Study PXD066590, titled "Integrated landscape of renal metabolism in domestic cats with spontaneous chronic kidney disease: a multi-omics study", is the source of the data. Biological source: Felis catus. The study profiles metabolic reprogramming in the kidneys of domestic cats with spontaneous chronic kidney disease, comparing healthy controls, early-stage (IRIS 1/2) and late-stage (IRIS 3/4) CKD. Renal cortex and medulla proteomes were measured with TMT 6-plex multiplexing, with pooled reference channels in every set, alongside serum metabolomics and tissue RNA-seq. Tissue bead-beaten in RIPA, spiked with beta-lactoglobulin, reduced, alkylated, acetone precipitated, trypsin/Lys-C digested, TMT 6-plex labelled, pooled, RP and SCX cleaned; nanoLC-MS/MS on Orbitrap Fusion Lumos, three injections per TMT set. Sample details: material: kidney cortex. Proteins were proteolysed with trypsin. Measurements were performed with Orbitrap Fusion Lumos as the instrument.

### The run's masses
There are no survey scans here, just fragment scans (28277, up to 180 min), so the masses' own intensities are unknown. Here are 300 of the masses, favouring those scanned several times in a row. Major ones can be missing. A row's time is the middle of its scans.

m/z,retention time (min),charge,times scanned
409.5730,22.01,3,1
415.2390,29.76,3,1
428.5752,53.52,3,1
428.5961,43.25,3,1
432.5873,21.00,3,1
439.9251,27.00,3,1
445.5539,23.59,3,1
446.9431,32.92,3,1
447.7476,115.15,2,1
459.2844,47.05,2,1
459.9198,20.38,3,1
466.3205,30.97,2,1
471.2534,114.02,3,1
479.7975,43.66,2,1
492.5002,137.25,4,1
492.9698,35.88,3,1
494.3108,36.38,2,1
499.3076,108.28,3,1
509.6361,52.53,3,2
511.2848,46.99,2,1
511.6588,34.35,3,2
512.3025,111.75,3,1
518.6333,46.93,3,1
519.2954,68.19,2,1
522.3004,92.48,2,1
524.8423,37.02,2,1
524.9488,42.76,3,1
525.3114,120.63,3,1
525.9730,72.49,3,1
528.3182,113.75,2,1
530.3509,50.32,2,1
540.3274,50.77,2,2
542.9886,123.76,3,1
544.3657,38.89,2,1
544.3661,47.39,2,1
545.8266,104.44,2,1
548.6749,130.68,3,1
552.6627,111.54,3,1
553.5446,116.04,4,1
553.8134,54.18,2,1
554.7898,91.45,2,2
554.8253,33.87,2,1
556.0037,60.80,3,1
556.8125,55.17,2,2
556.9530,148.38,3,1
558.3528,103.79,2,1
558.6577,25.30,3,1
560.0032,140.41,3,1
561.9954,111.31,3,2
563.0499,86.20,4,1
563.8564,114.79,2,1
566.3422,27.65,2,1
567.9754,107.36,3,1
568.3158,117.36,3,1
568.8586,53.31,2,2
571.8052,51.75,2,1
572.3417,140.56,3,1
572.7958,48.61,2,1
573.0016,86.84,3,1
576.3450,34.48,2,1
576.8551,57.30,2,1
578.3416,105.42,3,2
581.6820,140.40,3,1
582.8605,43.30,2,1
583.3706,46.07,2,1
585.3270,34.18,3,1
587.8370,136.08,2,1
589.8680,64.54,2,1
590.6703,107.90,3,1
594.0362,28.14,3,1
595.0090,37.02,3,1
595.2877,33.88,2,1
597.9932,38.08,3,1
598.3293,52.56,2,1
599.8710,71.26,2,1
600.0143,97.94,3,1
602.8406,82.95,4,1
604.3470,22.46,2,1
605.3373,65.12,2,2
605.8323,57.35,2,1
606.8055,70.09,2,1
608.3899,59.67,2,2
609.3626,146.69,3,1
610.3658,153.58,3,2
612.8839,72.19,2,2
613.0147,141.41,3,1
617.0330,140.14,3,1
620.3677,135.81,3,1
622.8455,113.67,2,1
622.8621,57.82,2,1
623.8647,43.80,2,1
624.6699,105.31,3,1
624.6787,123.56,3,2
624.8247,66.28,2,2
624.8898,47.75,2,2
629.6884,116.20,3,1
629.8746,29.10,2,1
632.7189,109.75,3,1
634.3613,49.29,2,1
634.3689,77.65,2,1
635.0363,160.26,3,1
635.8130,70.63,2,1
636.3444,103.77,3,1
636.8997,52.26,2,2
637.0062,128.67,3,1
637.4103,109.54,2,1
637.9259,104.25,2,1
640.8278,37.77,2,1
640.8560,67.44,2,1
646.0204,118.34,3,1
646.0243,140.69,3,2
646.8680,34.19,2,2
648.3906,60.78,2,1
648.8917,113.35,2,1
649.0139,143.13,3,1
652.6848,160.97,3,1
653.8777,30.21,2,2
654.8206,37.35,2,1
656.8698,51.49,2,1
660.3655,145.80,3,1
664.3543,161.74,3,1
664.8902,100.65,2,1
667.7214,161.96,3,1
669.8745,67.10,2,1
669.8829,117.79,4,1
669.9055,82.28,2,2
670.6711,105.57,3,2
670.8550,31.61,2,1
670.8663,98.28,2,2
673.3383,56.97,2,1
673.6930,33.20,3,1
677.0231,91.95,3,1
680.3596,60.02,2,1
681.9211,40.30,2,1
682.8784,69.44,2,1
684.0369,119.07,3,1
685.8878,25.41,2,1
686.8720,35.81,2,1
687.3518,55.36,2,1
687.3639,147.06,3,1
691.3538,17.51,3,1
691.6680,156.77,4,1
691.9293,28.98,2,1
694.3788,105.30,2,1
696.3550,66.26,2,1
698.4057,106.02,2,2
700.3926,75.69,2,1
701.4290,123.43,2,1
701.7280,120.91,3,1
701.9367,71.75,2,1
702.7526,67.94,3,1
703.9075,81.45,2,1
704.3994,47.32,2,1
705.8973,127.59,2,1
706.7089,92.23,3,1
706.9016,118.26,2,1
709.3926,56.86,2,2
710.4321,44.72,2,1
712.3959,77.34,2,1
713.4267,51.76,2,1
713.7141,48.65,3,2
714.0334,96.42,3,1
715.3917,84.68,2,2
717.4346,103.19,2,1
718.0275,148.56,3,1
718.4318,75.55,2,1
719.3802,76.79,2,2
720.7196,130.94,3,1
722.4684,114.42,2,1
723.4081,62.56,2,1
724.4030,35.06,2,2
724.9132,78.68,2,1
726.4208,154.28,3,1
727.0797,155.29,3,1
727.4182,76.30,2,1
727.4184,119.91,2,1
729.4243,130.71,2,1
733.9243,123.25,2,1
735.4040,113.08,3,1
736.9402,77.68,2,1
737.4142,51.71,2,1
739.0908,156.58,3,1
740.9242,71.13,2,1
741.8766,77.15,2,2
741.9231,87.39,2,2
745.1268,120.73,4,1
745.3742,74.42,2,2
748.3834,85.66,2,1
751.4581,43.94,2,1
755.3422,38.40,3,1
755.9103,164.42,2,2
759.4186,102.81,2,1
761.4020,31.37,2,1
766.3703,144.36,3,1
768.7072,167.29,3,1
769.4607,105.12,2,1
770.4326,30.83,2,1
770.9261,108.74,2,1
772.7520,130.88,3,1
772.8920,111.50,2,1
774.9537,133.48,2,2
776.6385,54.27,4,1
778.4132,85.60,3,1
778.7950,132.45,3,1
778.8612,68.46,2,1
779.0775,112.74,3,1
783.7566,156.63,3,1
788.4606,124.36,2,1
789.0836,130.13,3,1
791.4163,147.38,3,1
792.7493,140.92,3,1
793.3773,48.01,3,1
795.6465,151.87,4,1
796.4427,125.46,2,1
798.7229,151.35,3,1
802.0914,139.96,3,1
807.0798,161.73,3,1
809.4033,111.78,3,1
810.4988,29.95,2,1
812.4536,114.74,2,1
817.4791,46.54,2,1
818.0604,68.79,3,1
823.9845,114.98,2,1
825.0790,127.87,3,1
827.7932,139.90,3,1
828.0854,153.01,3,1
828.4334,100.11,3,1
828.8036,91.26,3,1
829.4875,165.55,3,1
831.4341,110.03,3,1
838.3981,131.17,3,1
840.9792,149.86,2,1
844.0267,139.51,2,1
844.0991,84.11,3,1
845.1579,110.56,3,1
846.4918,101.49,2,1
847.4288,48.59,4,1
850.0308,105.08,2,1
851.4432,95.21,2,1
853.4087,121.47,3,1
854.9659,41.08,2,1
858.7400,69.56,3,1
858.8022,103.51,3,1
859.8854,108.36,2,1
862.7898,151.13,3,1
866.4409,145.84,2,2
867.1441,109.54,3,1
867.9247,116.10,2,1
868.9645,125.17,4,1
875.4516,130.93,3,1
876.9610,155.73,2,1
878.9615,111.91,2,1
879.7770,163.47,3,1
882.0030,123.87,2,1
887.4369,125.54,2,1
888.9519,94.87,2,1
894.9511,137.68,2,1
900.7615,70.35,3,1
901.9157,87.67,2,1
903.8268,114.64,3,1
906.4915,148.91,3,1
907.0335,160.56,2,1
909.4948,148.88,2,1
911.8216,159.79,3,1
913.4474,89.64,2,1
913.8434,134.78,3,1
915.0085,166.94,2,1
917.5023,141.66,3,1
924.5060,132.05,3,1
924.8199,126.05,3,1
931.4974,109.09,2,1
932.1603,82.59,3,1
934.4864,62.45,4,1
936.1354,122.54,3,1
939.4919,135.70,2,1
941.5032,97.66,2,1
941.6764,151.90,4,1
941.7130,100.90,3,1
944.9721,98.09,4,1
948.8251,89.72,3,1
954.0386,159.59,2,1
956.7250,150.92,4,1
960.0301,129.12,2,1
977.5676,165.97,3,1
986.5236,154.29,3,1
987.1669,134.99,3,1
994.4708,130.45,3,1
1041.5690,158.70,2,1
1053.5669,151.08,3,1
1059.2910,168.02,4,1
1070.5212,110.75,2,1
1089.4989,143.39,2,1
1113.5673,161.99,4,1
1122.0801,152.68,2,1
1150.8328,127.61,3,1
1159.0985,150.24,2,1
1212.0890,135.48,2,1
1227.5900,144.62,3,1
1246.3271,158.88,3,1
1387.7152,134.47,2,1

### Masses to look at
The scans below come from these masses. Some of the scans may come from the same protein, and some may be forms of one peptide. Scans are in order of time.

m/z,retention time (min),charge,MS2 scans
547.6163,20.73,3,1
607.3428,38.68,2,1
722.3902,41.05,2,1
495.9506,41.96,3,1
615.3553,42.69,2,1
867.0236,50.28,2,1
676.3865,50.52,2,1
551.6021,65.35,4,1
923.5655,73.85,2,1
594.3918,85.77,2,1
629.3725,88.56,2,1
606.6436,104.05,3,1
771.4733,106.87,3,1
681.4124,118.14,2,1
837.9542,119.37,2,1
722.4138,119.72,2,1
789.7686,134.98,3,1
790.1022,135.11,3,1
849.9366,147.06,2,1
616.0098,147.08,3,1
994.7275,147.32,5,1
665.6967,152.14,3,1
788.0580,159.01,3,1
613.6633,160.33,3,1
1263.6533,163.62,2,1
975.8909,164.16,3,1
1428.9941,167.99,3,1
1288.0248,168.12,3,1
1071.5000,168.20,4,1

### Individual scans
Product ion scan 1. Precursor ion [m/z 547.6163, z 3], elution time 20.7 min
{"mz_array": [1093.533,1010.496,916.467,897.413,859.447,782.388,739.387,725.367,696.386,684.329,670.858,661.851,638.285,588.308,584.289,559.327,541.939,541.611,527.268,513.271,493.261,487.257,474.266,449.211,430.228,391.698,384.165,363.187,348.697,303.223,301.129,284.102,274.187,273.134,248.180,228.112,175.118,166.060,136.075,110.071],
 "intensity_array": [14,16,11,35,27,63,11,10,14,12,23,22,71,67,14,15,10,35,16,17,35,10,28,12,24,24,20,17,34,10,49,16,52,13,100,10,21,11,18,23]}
Likeliest peptide: [Acetyl]-TLGASEGPGRQAAEVR
Conf.: very low
Assignments:
- y1, 175.118
- y2, 274.187
- y4, 474.266
- b12^2+, 584.289
- b14^2+, 684.329
- prec-H2O^3+, 541.611
- prec-NH3^3+, 541.939

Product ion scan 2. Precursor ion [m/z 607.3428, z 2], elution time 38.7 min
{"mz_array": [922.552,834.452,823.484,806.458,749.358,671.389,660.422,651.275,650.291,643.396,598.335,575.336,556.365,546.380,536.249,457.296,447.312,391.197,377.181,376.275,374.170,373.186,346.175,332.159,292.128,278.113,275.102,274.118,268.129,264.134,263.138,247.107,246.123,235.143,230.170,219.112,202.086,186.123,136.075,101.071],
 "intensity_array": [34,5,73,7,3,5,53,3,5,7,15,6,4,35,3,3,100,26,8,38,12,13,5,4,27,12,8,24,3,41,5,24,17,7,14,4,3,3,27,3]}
Likeliest peptide: QYVYNVAK[TMT6plex]
Conf.: very high
Assignments:
- y1, 376.275
- y2, 447.312
- y3, 546.380
- y4, 660.422
- y5, 823.484
- y6, 922.552
- b2, 292.128
- b3, 391.197
- y4-NH3, 643.396
- y5-NH3, 806.458
- b2-H2O, 274.118
- b2-NH3, 275.102
- b3-H2O, 373.186
- b3-NH3, 374.170
- b4-H2O, 536.249
- b5-H2O, 650.291
- b5-NH3, 651.275
- b6-H2O, 749.358
- a1, 101.071
- a2, 264.134
- prec-H2O^2+, 598.335
- internal-YV-CO, 235.143
- internal-YV, 263.138
- internal-YN, 278.113
- internal-VYN, 377.181
- imm Y, 136.075
- tag ion, 230.170

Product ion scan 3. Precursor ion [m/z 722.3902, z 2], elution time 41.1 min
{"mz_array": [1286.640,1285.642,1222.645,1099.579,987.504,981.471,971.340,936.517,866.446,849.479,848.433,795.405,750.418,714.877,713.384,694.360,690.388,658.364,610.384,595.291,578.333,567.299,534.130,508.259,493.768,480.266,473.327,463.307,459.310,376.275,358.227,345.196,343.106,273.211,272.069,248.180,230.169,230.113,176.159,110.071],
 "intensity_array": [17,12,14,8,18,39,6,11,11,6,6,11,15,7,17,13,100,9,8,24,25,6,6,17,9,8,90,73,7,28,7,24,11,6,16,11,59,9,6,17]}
Likeliest peptide: [TMT6plex]-DYSVTAN[Deamidated]SK[TMT6plex]
Conf.: very high
Assignments:
- y1, 376.275
- y2, 463.307
- y3, 578.333
- y5, 750.418
- y6, 849.479
- y7, 936.517
- y8, 1099.579
- b1, 345.196
- b2, 508.259
- b3, 595.291
- b4, 694.360
- b5, 795.405
- b6, 866.446
- b7, 981.471
- b6-H2O, 848.433
- a2, 480.266
- a3, 567.299
- prec-H2O^2+, 713.384
- tag ion, 230.169

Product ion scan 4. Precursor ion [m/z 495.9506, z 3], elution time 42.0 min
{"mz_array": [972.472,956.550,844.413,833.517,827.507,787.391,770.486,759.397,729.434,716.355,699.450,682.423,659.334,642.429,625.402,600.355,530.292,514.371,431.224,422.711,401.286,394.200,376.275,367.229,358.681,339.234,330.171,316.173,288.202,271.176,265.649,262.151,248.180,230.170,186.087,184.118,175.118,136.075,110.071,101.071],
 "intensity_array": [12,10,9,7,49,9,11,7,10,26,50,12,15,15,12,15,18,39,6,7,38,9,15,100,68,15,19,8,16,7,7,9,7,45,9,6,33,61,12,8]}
Likeliest peptide: [TMT6plex]-HYEGAGQILIR
Conf.: very high
Assignments:
- y1, 175.118
- y2, 288.202
- y3, 401.286
- y4, 514.371
- y5, 642.429
- y6, 699.450
- y7, 770.486
- y8, 827.507
- y9, 956.550
- b1, 367.229
- b1^2+, 184.118
- b2, 530.292
- b2^2+, 265.649
- b3, 659.334
- b3^2+, 330.171
- b4, 716.355
- b4^2+, 358.681
- b5, 787.391
- b5^2+, 394.200
- b6, 844.413
- b6^2+, 422.711
- b7, 972.472
- y2-NH3, 271.176
- y5-NH3, 625.402
- y6-NH3, 682.423
- a1, 339.234
- a5, 759.397
- internal-GQ, 186.087
- imm Q, 101.071
- imm H, 110.071
- imm Y, 136.075
- tag ion, 230.170

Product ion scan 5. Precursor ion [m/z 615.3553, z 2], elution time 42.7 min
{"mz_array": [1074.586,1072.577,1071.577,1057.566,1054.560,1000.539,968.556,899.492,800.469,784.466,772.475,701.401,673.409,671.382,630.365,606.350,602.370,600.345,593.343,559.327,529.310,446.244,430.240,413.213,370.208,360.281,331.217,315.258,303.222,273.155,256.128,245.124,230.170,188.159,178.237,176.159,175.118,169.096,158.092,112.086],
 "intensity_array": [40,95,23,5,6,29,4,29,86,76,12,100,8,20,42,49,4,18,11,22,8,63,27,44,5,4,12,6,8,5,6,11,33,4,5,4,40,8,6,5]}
Likeliest peptide: [TMT6plex]-TDLAAVPASR
Conf.: very high
Assignments:
- y1, 175.118
- y4, 430.240
- y5, 529.310
- y6, 600.345
- y7, 671.382
- y8, 784.466
- y9, 899.492
- b1, 331.217
- b2, 446.244
- b3, 559.327
- b4, 630.365
- b5, 701.401
- b6, 800.469
- b8, 968.556
- y1-NH3, 158.092
- y2-NH3, 245.124
- y4-NH3, 413.213
- a1, 303.222
- a4, 602.370
- a5, 673.409
- a6, 772.475
- prec-H2O^2+, 606.350
- internal-PA, 169.096
- internal-PAS, 256.128
- imm R-NH3, 112.086
- tag ion, 230.170

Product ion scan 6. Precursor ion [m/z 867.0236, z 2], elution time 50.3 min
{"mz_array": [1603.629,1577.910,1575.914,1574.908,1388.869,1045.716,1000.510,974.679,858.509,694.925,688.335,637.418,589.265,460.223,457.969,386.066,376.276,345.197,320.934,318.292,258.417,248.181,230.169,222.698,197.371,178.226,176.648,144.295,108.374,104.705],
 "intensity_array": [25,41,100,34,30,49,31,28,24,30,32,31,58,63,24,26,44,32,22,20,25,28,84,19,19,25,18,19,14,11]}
Likeliest peptide: [TMT6plex]-DDEVAQLK[TMT6plex]K[TMT6plex]
Conf.: very high
Assignments:
- y1, 376.276
- y4, 974.679
- y5, 1045.716
- y7^2+, 637.418
- y8, 1388.869
- y8^2+, 694.925
- b1, 345.197
- b2, 460.223
- b3, 589.265
- b4, 688.335
- b7, 1000.510
- prec-NH3^2+, 858.509
- tag ion, 230.169

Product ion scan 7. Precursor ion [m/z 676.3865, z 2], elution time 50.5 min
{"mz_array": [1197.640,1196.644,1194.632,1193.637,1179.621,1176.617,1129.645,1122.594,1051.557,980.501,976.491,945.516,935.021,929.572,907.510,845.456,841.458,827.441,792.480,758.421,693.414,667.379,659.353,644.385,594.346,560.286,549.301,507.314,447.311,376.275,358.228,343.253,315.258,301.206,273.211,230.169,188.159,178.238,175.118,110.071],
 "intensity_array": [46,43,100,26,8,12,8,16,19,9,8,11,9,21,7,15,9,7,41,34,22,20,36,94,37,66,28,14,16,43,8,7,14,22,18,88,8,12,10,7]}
Likeliest peptide: [TMT6plex]-AGSDVVSMK[TMT6plex]
Conf.: very high
Assignments:
- y1, 376.275
- y2, 507.314
- y3, 594.346
- y4, 693.414
- y5, 792.480
- y6, 907.510
- y8, 1051.557
- b1, 301.206
- b2, 358.228
- b4, 560.286
- b5, 659.353
- b6, 758.421
- b7, 845.456
- b8, 976.491
- b7-H2O, 827.441
- a1, 273.211
- prec-H2O^2+, 667.379
- tag ion, 230.169

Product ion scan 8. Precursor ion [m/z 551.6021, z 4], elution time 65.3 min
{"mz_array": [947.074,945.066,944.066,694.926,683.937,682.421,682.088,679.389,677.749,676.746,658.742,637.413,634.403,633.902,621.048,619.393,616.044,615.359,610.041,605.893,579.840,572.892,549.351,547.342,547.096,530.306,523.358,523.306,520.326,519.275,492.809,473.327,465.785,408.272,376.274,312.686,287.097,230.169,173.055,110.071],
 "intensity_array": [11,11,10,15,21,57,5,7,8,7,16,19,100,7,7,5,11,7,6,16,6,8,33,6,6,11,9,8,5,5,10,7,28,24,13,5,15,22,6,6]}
Relative to scan 6, the neutral mass is about 470.35 Da heavier. Recurring here: that scan's y1, y7^2+ and y8^2+.
Likeliest peptide: [TMT6plex]-LK[TMT6plex]DDEVAQLK[TMT6plex]K[TMT6plex]
Conf.: very high
Assignments:
- y1, 376.274
- y5^2+, 523.358
- y6^2+, 572.892
- y7^2+, 637.413
- y8^2+, 694.926
- y10^3+, 621.048
- b3^2+, 408.272
- b4^2+, 465.785
- b5^2+, 530.306
- b6^2+, 579.840
- b7^2+, 615.359
- b8^2+, 679.389
- b10^3+, 610.041
- prec-H2O^4+, 547.096
- prec-NH3^4+, 547.342
- tag ion, 230.169

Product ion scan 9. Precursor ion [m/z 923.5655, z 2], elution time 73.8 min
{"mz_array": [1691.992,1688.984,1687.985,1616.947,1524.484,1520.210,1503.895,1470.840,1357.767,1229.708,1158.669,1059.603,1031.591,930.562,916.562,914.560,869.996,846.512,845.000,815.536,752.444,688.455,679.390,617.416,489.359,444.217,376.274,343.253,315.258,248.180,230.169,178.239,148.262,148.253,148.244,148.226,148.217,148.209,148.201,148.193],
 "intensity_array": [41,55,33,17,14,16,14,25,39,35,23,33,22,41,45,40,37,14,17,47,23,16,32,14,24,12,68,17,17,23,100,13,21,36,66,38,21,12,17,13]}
Likeliest peptide: [TMT6plex]-LK[TMT6plex]DDEVAQLK[TMT6plex]
Conf.: very high
Assignments:
- y1, 376.274
- y2, 489.359
- y3, 617.416
- y4, 688.455
- y6, 916.562
- y7, 1031.591
- y9^2+, 752.444
- b1, 343.253
- b3, 815.536
- b4, 930.562
- b5, 1059.603
- b6, 1158.669
- b7, 1229.708
- b8, 1357.767
- b8^2+, 679.390
- b9, 1470.840
- a1, 315.258
- prec-H2O^2+, 914.560
- tag ion, 230.169

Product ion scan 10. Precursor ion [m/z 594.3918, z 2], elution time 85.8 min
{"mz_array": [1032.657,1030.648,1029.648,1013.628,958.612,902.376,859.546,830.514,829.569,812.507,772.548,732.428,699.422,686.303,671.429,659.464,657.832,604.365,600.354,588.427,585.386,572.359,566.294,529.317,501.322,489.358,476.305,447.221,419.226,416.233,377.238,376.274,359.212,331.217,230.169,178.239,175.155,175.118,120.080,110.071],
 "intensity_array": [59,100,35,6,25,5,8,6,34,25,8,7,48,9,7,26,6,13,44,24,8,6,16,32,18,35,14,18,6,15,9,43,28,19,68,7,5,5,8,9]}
Likeliest peptide: [TMT6plex]-EGLAVLK[TMT6plex]
Conf.: very high
Assignments:
- y1, 376.274
- y2, 489.358
- y3, 588.427
- y4, 659.464
- y5, 772.548
- y6, 829.569
- b1, 359.212
- b2, 416.233
- b3, 529.317
- b4, 600.354
- b5, 699.422
- b6, 812.507
- a1, 331.217
- a3, 501.322
- a4, 572.359
- a5, 671.429
- prec-H2O^2+, 585.386
- tag ion, 230.169

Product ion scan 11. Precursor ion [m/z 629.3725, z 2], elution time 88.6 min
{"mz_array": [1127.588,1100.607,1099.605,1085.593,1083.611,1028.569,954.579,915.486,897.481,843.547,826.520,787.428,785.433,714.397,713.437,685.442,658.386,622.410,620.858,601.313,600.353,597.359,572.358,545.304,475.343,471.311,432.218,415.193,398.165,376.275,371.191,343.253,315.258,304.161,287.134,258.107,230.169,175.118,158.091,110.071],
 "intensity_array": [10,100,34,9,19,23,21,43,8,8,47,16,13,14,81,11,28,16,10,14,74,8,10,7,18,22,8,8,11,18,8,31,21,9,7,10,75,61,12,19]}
Likeliest peptide: [TMT6plex]-LQEIIQER
Conf.: very high
Assignments:
- y1, 175.118
- y2, 304.161
- y3, 432.218
- y4, 545.304
- y5, 658.386
- y6, 787.428
- y7, 915.486
- b1, 343.253
- b2, 471.311
- b3, 600.353
- b4, 713.437
- b5, 826.520
- b6, 954.579
- b7, 1083.611
- y1-NH3, 158.091
- y2-NH3, 287.134
- y3-NH3, 415.193
- y7-H2O, 897.481
- a1, 315.258
- a3, 572.358
- a4, 685.442
- prec-NH3^2+, 620.858
- internal-QE, 258.107
- internal-QEI, 371.191
- tag ion, 230.169

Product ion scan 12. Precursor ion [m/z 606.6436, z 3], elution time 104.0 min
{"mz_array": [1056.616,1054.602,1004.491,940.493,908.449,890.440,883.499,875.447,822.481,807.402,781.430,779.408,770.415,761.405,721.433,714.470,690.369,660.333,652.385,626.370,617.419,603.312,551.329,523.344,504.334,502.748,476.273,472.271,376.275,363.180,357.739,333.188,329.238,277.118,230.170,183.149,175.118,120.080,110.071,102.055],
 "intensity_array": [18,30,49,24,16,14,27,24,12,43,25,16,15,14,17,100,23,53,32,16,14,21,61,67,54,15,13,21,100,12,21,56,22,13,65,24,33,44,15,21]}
Likeliest peptide: [TMT6plex]-QNMGFTEEEFK[TMT6plex]
Conf.: very high
Assignments:
- y1, 376.275
- y2, 523.344
- y3, 652.385
- y4, 781.430
- b2, 472.271
- b3, 603.312
- b4, 660.333
- b5, 807.402
- b6, 908.449
- b6-H2O, 890.440
- a5, 779.408
- imm E, 102.055
- imm F, 120.080
- tag ion, 230.170

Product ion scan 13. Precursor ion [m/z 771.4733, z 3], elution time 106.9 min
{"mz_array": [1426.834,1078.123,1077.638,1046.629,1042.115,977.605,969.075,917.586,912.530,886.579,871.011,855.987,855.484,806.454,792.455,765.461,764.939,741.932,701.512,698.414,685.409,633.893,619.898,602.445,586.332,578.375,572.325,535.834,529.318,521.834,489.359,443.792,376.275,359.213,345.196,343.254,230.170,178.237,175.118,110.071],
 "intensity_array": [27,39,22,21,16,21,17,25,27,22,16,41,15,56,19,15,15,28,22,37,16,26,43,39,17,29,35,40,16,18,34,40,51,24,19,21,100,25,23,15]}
Likeliest peptide: [TMT6plex]-EVAK[TMT6plex]PSPVESEVLLK[TMT6plex]
Conf.: very high
Assignments:
- y1, 376.275
- y2, 489.359
- y3, 602.445
- y4, 701.512
- y6, 917.586
- y7, 1046.629
- y11, 1426.834
- y14^2+, 977.605
- b1, 359.213
- b3, 529.318
- b4, 886.579
- b4^2+, 443.792
- b6^2+, 535.834
- b8^2+, 633.893
- b9^2+, 698.414
- b10^2+, 741.932
- b11^2+, 806.454
- b12^2+, 855.987
- b13^2+, 912.530
- b14^2+, 969.075
- tag ion, 230.170

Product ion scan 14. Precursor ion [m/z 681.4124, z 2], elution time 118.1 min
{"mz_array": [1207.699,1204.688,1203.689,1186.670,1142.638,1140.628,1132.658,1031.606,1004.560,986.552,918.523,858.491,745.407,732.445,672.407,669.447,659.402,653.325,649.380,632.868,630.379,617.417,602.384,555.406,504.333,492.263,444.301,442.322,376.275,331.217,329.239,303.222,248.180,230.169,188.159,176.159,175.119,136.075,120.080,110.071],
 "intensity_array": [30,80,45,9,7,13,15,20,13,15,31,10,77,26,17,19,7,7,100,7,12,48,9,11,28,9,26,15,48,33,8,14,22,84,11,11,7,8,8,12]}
Likeliest peptide: [TMT6plex]-TLWDIQK[TMT6plex]
Conf.: very high
Assignments:
- y1, 376.275
- y2, 504.333
- y3, 617.417
- y4, 732.445
- y5, 918.523
- y6, 1031.606
- b1, 331.217
- b2, 444.301
- b3, 630.379
- b4, 745.407
- b5, 858.491
- b6, 986.552
- a1, 303.222
- a3, 602.384
- prec-H2O^2+, 672.407
- tag ion, 230.169

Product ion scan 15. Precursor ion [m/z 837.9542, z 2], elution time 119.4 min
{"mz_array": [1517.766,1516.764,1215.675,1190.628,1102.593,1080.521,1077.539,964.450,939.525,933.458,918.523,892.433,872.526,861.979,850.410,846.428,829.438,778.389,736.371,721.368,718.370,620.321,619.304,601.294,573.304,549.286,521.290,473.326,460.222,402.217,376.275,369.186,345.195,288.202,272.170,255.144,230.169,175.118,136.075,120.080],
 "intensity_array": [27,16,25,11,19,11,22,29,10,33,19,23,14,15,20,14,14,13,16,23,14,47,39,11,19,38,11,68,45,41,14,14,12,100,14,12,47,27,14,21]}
Likeliest peptide: [TMT6plex]-DDLYNNLIVNPR
Conf.: very high
Assignments:
- y1, 175.118
- y2, 272.170
- y8, 939.525
- y9, 1102.593
- y10, 1215.675
- b1, 345.195
- b2, 460.222
- b3, 573.304
- b4, 736.371
- b5, 850.410
- b6, 964.450
- b7, 1077.539
- b8, 1190.628
- y2-NH3, 255.144
- y3-NH3, 369.186
- prec-NH3^2+, 829.438
- imm Y, 136.075
- tag ion, 230.169

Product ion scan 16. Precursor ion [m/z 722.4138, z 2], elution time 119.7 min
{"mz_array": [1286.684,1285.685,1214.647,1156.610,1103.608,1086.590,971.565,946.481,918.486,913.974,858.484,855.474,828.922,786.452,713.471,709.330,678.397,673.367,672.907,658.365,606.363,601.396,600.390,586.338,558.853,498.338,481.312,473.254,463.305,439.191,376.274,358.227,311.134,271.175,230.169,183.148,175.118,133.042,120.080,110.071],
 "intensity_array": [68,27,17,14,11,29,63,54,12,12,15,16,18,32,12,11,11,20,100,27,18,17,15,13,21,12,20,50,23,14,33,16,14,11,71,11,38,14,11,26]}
Likeliest peptide: [TMT6plex]-QDLSLC[Carbamidomethyl]PLIR
Conf.: very high
Assignments:
- y1, 175.118
- y4, 498.338
- y5, 658.365
- y7, 858.484
- y8, 971.565
- y9, 1086.590
- b1, 358.227
- b2, 473.254
- b3, 586.338
- b4, 673.367
- b5, 786.452
- b6, 946.481
- b8, 1156.610
- y2-NH3, 271.175
- y4-NH3, 481.312
- a6, 918.486
- imm C(cam), 133.042
- tag ion, 230.169

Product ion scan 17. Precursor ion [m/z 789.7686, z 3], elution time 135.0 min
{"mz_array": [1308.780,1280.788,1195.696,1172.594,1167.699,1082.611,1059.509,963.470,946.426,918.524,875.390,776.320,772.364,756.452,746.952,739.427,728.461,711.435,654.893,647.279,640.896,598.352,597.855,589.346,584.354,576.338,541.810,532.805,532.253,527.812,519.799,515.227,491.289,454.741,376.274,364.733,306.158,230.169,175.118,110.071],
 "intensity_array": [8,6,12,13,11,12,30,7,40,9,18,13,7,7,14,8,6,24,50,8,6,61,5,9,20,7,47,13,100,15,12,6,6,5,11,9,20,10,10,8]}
Likeliest peptide: [TMT6plex]-REQIPAGTLLLAVEDPEMR
Conf.: very high
Assignments:
- y1, 175.118
- y2, 306.158
- y4, 532.253
- y5, 647.279
- y6, 776.320
- y7, 875.390
- y8, 946.426
- y9, 1059.509
- y10, 1172.594
- b4, 756.452
- b7^2+, 491.289
- b8, 1082.611
- b8^2+, 541.810
- b9, 1195.696
- b9^2+, 598.352
- b10, 1308.780
- b10^2+, 654.893
- b11^2+, 711.435
- b12^2+, 746.952
- b15^2+, 918.524
- y4-NH3, 515.227
- b4-NH3, 739.427
- b8-H2O^2+, 532.805
- b9-H2O^2+, 589.346
- a4, 728.461
- a9, 1167.699
- a10, 1280.788
- tag ion, 230.169

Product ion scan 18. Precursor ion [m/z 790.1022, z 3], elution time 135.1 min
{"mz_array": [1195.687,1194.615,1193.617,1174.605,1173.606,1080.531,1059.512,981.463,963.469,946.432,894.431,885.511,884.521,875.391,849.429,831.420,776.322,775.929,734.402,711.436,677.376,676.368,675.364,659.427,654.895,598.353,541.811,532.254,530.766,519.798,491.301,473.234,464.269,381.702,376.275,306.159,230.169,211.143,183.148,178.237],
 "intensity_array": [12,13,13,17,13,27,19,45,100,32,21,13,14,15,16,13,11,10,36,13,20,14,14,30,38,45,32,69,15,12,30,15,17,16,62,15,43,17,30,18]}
Likeliest peptide: [TMT6plex]-REQIPAGTLLLAVEDPEMR via the M+1 peak
Conf.: high
Assignments:
- y2, 306.159
- y4, 532.254
- y6, 776.322
- y7, 875.391
- y8, 946.432
- y9, 1059.512
- b8^2+, 541.811
- b9, 1195.687
- b9^2+, 598.353
- b10^2+, 654.895
- b11^2+, 711.436
- tag ion, 230.169

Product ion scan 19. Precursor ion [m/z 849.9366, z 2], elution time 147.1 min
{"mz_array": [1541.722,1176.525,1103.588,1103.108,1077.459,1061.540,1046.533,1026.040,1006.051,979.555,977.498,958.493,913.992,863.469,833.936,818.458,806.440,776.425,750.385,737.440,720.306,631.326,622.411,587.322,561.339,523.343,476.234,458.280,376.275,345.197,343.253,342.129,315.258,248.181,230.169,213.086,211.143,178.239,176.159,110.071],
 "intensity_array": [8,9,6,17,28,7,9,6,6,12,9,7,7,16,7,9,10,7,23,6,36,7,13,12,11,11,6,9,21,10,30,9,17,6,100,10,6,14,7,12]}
Likeliest peptide: [TMT6plex]-DMEDLEDVFK[TMT6plex]
Conf.: very high
Assignments:
- y1, 376.275
- y2, 523.343
- y3, 622.411
- y4, 737.440
- y6, 979.555
- b1, 345.197
- b2, 476.234
- b4, 720.306
- b7, 1077.459
- b8, 1176.525
- tag ion, 230.169

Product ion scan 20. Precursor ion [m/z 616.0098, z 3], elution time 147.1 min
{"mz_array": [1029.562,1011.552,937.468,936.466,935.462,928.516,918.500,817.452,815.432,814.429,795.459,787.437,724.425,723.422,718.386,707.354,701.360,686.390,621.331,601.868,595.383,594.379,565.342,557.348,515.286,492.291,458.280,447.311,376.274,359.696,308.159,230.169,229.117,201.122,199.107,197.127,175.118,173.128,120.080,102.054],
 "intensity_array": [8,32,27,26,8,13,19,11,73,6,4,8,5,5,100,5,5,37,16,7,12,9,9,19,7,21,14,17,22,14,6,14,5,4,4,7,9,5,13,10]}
Likeliest peptide: [TMT6plex]-VEVEEITVPEGFLR
Conf.: very high
Assignments:
- y1, 175.118
- y4, 492.291
- y5, 621.331
- y6, 718.386
- y6^2+, 359.696
- y7, 817.452
- y8, 918.500
- b2, 458.280
- b3, 557.348
- b4, 686.390
- b5, 815.432
- b6, 928.516
- b7, 1029.562
- y6-NH3, 701.360
- b7-H2O, 1011.552
- a5, 787.437
- internal-TV-CO, 173.128
- internal-VP, 197.127
- internal-TV, 201.122
- internal-EV, 229.117
- imm E, 102.054
- imm F, 120.080
- tag ion, 230.169
Probably co-isolated: [TMT6plex]-NFESLDLAEFAK[TMT6plex]/3 at m/z 614.67, with y1 376.274, y2 447.311, y3 594.379, b4 707.354, y4 723.422, b6 935.462

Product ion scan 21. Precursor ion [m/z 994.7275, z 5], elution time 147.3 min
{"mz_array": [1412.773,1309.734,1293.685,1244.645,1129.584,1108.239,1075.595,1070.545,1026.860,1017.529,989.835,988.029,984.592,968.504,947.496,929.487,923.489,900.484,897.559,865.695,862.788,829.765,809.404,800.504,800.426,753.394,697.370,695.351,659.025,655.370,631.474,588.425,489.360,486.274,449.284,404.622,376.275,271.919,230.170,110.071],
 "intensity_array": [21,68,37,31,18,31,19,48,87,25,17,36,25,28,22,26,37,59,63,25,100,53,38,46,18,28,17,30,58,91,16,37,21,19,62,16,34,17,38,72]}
Likeliest peptide: [TMT6plex]-ADRQEAVFENLDK[TMT6plex]PGETQVISYEMLHVTPPMSPPDVLK[TMT6plex] via the M+1 peak
Conf.: very high
Assignments:
- y1, 376.275
- y2, 489.360
- y3, 588.425
- y5, 800.504
- y6, 897.559
- y6^2+, 449.284
- y7, 984.592
- y10, 1309.734
- y10^2+, 655.370
- y23^3+, 947.496
- b10^2+, 695.351
- b12^2+, 809.404
- b13^2+, 988.029
- b13^3+, 659.025
- b16^2+, 1129.584
- b16^3+, 753.394
- b18^3+, 829.765
- b19^2+, 1293.685
- b19^3+, 862.788
- b21^3+, 929.487
- b23^3+, 1026.860
- b24^3+, 1070.545
- b25^3+, 1108.239
- imm H, 110.071
- tag ion, 230.170

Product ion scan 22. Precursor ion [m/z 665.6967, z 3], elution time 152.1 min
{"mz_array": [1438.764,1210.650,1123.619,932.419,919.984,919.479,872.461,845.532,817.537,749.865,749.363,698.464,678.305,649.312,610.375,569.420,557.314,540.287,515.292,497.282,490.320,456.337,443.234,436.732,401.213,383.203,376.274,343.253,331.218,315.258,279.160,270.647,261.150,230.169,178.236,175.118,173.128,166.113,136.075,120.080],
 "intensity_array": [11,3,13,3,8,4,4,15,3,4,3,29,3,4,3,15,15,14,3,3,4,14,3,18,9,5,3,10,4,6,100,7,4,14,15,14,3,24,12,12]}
Likeliest peptide: [TMT6plex]-LLIEFYDSLDPERR
Conf.: very high
Assignments:
- y1, 175.118
- y2, 331.218
- y2^2+, 166.113
- y4, 557.314
- y4^2+, 279.160
- y7, 872.461
- y7^2+, 436.732
- y10^2+, 649.312
- b1, 343.253
- b2, 456.337
- b3, 569.420
- b4, 698.464
- b5, 845.532
- b7, 1123.619
- b8, 1210.650
- b10, 1438.764
- y3-NH3, 443.234
- y4-NH3, 540.287
- y4-NH3^2+, 270.647
- a1, 315.258
- a5, 817.537
- internal-PER, 383.203
- imm F, 120.080
- imm Y, 136.075
- tag ion, 230.169

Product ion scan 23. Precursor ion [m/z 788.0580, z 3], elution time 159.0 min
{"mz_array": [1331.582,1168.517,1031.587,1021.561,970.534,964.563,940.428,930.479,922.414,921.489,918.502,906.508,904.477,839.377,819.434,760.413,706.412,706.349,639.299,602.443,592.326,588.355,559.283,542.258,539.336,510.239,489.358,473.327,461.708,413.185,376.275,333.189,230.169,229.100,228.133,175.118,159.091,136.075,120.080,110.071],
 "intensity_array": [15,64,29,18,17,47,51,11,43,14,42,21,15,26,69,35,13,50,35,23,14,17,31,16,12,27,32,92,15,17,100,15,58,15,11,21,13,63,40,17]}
Likeliest peptide: [TMT6plex]-YMN[Deamidated]AETPMYLVIFPEGTR
Conf.: high
Assignments:
- y1, 175.118
- y3, 333.189
- y5, 559.283
- y6, 706.349
- y7, 819.434
- y8, 918.502
- y9, 1031.587
- b3, 639.299
- b5, 839.377
- b6, 940.428
- b8, 1168.517
- b9, 1331.582
- y5-NH3, 542.258
- b6-H2O, 922.414
- internal-PM, 229.100
- imm F, 120.080
- imm Y, 136.075
- tag ion, 230.169

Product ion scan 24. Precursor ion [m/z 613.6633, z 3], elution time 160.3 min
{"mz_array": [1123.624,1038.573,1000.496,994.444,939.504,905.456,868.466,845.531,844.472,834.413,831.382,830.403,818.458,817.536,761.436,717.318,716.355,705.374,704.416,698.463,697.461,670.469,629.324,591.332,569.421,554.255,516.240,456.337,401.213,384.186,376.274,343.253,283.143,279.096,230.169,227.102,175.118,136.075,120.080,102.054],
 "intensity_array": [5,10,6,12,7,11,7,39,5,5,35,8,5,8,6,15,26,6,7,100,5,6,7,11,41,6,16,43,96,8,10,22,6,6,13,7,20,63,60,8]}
Against scan 22, the neutral mass is about 156.10 Da lighter. Shared peaks include that scan's b1, b2, b3, b4, b5, b7 and y1. Moved by the same mass: that scan's y4 to 401.213 (y3 here), y7 to 716.355 (y6 here).
Likeliest peptide: [TMT6plex]-LLIEFYDSLDPER
Conf.: very high
Assignments:
- y1, 175.118
- y3, 401.213
- y4, 516.240
- y5, 629.324
- y6, 716.355
- y7, 831.382
- y8, 994.444
- b1, 343.253
- b2, 456.337
- b3, 569.421
- b4, 698.463
- b5, 845.531
- b7, 1123.624
- y3-NH3, 384.186
- a4, 670.469
- a5, 817.536
- internal-PE, 227.102
- internal-YD, 279.096
- imm E, 102.054
- imm F, 120.080
- imm Y, 136.075
- tag ion, 230.169
Probably co-isolated: [TMT6plex]-DVFLGTFLYEYSR/3 at m/z 613.66, with y4 554.255, b3 591.332, b4 704.416, y5 717.318, b5 761.436, y6 830.403

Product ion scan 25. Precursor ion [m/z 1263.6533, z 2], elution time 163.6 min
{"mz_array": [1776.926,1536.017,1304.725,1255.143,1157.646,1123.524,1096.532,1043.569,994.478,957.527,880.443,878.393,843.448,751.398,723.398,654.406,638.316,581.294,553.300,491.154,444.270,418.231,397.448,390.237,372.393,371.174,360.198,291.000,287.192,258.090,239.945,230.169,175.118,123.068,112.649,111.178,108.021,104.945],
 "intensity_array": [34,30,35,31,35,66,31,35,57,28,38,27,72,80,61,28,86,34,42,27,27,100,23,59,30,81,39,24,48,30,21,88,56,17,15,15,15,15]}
Likeliest peptide: [TMT6plex]-GMYGIENEVFLSLPC[Carbamidomethyl]ILNAR via the M+1 peak
Conf.: moderate
Assignments:
- y1, 175.118
- y3, 360.198
- y7, 843.448
- y9, 1043.569
- b1, 287.192
- b2, 418.231
- b3, 581.294
- b4, 638.316
- b5, 751.398
- b6, 880.443
- b7, 994.478
- b8, 1123.524
- a2, 390.237
- a3, 553.300
- internal-PC[Carbamidomethyl], 258.090
- internal-LPC[Carbamidomethyl], 371.174
- tag ion, 230.169

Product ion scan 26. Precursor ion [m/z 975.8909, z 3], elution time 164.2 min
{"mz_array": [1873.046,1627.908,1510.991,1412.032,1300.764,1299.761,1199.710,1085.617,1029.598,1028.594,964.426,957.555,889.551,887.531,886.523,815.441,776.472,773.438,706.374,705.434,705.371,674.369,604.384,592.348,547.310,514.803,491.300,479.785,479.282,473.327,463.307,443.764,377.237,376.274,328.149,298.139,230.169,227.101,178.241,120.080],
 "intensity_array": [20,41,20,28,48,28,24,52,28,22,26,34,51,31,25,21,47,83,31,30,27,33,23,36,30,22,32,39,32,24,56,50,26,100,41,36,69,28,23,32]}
Likeliest peptide: [TMT6plex]-FPEAVLAAGLTPETPAEILALESK[TMT6plex]
Conf.: very high
Assignments:
- y1, 376.274
- y2, 463.307
- y3, 592.348
- y4, 705.434
- y5, 776.472
- y6, 889.551
- b1, 377.237
- b4, 674.369
- b5, 773.438
- b6, 886.523
- b7, 957.555
- b8, 1028.594
- b9, 1085.617
- internal-PE, 227.101
- internal-PEA, 298.139
- internal-TPE, 328.149
- imm F, 120.080
- tag ion, 230.169

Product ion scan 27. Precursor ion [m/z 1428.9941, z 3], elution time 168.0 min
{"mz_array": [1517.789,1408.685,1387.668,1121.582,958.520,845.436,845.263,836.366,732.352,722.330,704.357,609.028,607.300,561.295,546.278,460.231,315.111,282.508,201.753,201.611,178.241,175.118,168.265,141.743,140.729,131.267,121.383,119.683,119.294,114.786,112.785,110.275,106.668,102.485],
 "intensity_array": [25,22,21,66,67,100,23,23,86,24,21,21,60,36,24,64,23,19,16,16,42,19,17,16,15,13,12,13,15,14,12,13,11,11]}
Likeliest peptide: [TMT6plex]-DC[Carbamidomethyl]AGVILYSAEC[Carbamidomethyl]ATQVALDGIQC[Carbamidomethyl]FGAN[Deamidated]GYINDFPMGR via the M+1 peak
Conf.: moderate
Other contenders: [TMT6plex]-DC[Carbamidomethyl]AGVILYSAEC[Carbamidomethyl]ATQVALDGIQ[Deamidated]C[Carbamidomethyl]FGANGYINDFPMGR via the M+1 peak (very low); [TMT6plex]-DC[Carbamidomethyl]AGVILYSAEC[Carbamidomethyl]ATQ[Deamidated]VALDGIQC[Carbamidomethyl]FGANGYINDFPMGR via the M+1 peak (very low); [TMT6plex]-DC[Carbamidomethyl]AGVILYSAEC[Carbamidomethyl]ATQVALDGIQC[Carbamidomethyl]FGANGYIN[Deamidated]DFPMGR via the M+1 peak (very low)
Assignments (top candidate):
- y1, 175.118
- y4, 460.231
- y5, 607.300
- y6, 722.330
- y7, 836.366
- b5, 732.352
- b6, 845.436
- b7, 958.520
- b8, 1121.582
- b11, 1408.685
- a5, 704.357

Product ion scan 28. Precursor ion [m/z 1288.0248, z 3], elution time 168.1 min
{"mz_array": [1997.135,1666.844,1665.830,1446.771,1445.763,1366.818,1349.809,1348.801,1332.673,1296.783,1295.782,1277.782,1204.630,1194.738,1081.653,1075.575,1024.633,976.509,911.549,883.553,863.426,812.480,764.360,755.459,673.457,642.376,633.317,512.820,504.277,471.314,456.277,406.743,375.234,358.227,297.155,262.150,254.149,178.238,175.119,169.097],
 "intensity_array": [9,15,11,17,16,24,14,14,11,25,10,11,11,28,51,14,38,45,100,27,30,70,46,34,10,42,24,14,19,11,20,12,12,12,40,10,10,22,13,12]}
Likeliest peptide: [TMT6plex]-QLGNLGVLGITAPAQYGGSGLGYLEQVLVMEEISR
Conf.: very high
Assignments:
- y1, 175.119
- y2, 262.150
- y3, 375.234
- y4, 504.277
- y5, 633.317
- y6, 764.360
- y7, 863.426
- y8, 976.509
- y9, 1075.575
- y11, 1332.673
- y12, 1445.763
- b1, 358.227
- b2, 471.314
- b4, 642.376
- b5, 755.459
- b6, 812.480
- b7, 911.549
- b8, 1024.633
- b9, 1081.653
- b10, 1194.738
- b11, 1295.782
- b12, 1366.818
- b11-H2O, 1277.782
- b12-H2O, 1348.801
- a7, 883.553
- internal-AP, 169.097
- internal-PAQ, 297.155
- b12-H2O iso1, 1349.809
- y12 iso1, 1446.771

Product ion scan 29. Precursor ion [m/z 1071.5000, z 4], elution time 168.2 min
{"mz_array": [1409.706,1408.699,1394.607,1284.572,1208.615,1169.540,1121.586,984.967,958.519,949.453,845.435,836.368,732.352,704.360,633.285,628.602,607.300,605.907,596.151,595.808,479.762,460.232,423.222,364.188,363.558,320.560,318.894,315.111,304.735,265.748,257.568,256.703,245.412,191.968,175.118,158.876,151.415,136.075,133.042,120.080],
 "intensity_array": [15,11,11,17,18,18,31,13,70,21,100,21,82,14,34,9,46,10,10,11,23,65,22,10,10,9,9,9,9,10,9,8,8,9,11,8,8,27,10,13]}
Likeliest peptide: [TMT6plex]-DC[Carbamidomethyl]AGVILYSAEC[Carbamidomethyl]ATQVALDGIQC[Carbamidomethyl]FGANGYINDFPMGR
Conf.: high
Assignments:
- y1, 175.118
- y4, 460.232
- y5, 607.300
- y7, 836.368
- y8, 949.453
- y10, 1169.540
- b4, 633.285
- b5, 732.352
- b6, 845.435
- b7, 958.519
- b8, 1121.586
- b9, 1208.615
- b11, 1408.699
- y13-NH3, 1394.607
- a5, 704.360
- internal-LYS, 364.188
- imm F, 120.080
- imm C(cam), 133.042
- imm Y, 136.075
- b11 iso1, 1409.706

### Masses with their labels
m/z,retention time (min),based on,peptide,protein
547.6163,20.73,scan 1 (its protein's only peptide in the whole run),[Acetyl]-TLGASEGPGRQAAEVR (only a guess),"AIFM2, if the peptide is right (rests on one peptide)"
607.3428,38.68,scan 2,QYVYNVAK[TMT6plex],IVD
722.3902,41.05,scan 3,[TMT6plex]-DYSVTAN[Deamidated]SK[TMT6plex],LDHB
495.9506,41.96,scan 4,[TMT6plex]-HYEGAGQILIR,FCSK
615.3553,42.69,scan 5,[TMT6plex]-TDLAAVPASR,IVD
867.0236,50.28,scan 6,[TMT6plex]-DDEVAQLK[TMT6plex]K[TMT6plex],LDHB
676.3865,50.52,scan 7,[TMT6plex]-AGSDVVSMK[TMT6plex],IVD
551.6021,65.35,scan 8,[TMT6plex]-LK[TMT6plex]DDEVAQLK[TMT6plex]K[TMT6plex],LDHB
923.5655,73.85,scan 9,[TMT6plex]-LK[TMT6plex]DDEVAQLK[TMT6plex],LDHB
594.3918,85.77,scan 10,[TMT6plex]-EGLAVLK[TMT6plex],AGPAT5
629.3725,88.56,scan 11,[TMT6plex]-LQEIIQER,CBLIF
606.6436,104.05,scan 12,[TMT6plex]-QNMGFTEEEFK[TMT6plex],ADA
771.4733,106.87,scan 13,[TMT6plex]-EVAK[TMT6plex]PSPVESEVLLK[TMT6plex],TP53I3
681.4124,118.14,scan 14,[TMT6plex]-TLWDIQK[TMT6plex],LDHB
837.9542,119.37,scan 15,[TMT6plex]-DDLYNNLIVNPR,ARG2
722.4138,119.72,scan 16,[TMT6plex]-QDLSLC[Carbamidomethyl]PLIR,FCSK
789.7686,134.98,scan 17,[TMT6plex]-REQIPAGTLLLAVEDPEMR,FCSK
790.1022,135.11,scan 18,[TMT6plex]-REQIPAGTLLLAVEDPEMR via the M+1 peak,FCSK
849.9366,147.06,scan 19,[TMT6plex]-DMEDLEDVFK[TMT6plex],CFB
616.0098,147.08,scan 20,[TMT6plex]-VEVEEITVPEGFLR,FCSK
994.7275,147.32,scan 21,[TMT6plex]-ADRQEAVFENLDK[TMT6plex]PGETQVISYEMLHVTPPMSPPDVLK[TMT6plex] via the M+1 peak,CBLIF
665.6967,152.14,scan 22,[TMT6plex]-LLIEFYDSLDPERR,AGPAT5
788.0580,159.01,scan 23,[TMT6plex]-YMN[Deamidated]AETPMYLVIFPEGTR,AGPAT5
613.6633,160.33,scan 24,[TMT6plex]-LLIEFYDSLDPER,AGPAT5
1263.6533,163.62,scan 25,[TMT6plex]-GMYGIENEVFLSLPC[Carbamidomethyl]ILNAR via the M+1 peak (uncertain),"LDHB, if the peptide is right"
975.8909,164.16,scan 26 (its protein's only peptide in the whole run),[TMT6plex]-FPEAVLAAGLTPETPAEILALESK[TMT6plex],THNSL2 (rests on one peptide)
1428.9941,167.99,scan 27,[TMT6plex]-DC[Carbamidomethyl]AGVILYSAEC[Carbamidomethyl]ATQVALDGIQC[Carbamidomethyl]FGAN[Deamidated]GYINDFPMGR via the M+1 peak (uncertain),IVD
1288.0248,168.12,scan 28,[TMT6plex]-QLGNLGVLGITAPAQYGGSGLGYLEQVLVMEEISR,IVD
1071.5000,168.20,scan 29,[TMT6plex]-DC[Carbamidomethyl]AGVILYSAEC[Carbamidomethyl]ATQVALDGIQC[Carbamidomethyl]FGANGYINDFPMGR,IVD

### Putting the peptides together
- Scans 2, 5, 7, 27, 28 and 29: 5 peptides of Isovaleryl-CoA dehydrogenase, mitochondrial (IVD, A0ABI7Y7Z3). These scans cover residues 89-123, 175-183, 217-226, 344-351 and 362-398 of its 429 residues.
- Scans 3, 6, 8, 9 and 14: 5 peptides of L-lactate dehydrogenase (LDHB, A0ABI7YQD8). These scans cover residues 100-108, 326-336 and 340-346 of its 351 residues. Scan 25 may belong here too.
- Scans 4, 16, 17, 18 and 20: 4 peptides of Fucose kinase (FCSK, A0ABI7WAI7). These scans cover residues 54-72, 585-594, 692-702 and 927-940 of its 1098 residues.
- Scans 10, 22, 23 and 24: 4 peptides of Phospholipid/glycerol acyltransferase domain-containing protein (AGPAT5, A0ABI7VVJ4). These scans cover residues 159-176, 195-201 and 292-305 of its 426 residues.
- Scans 11 and 21: 2 peptides of FAD/NAD(P)-binding domain-containing protein (CBLIF, A0ABI7X8H4). These scans cover residues 323-330 and 345-382 of its 527 residues.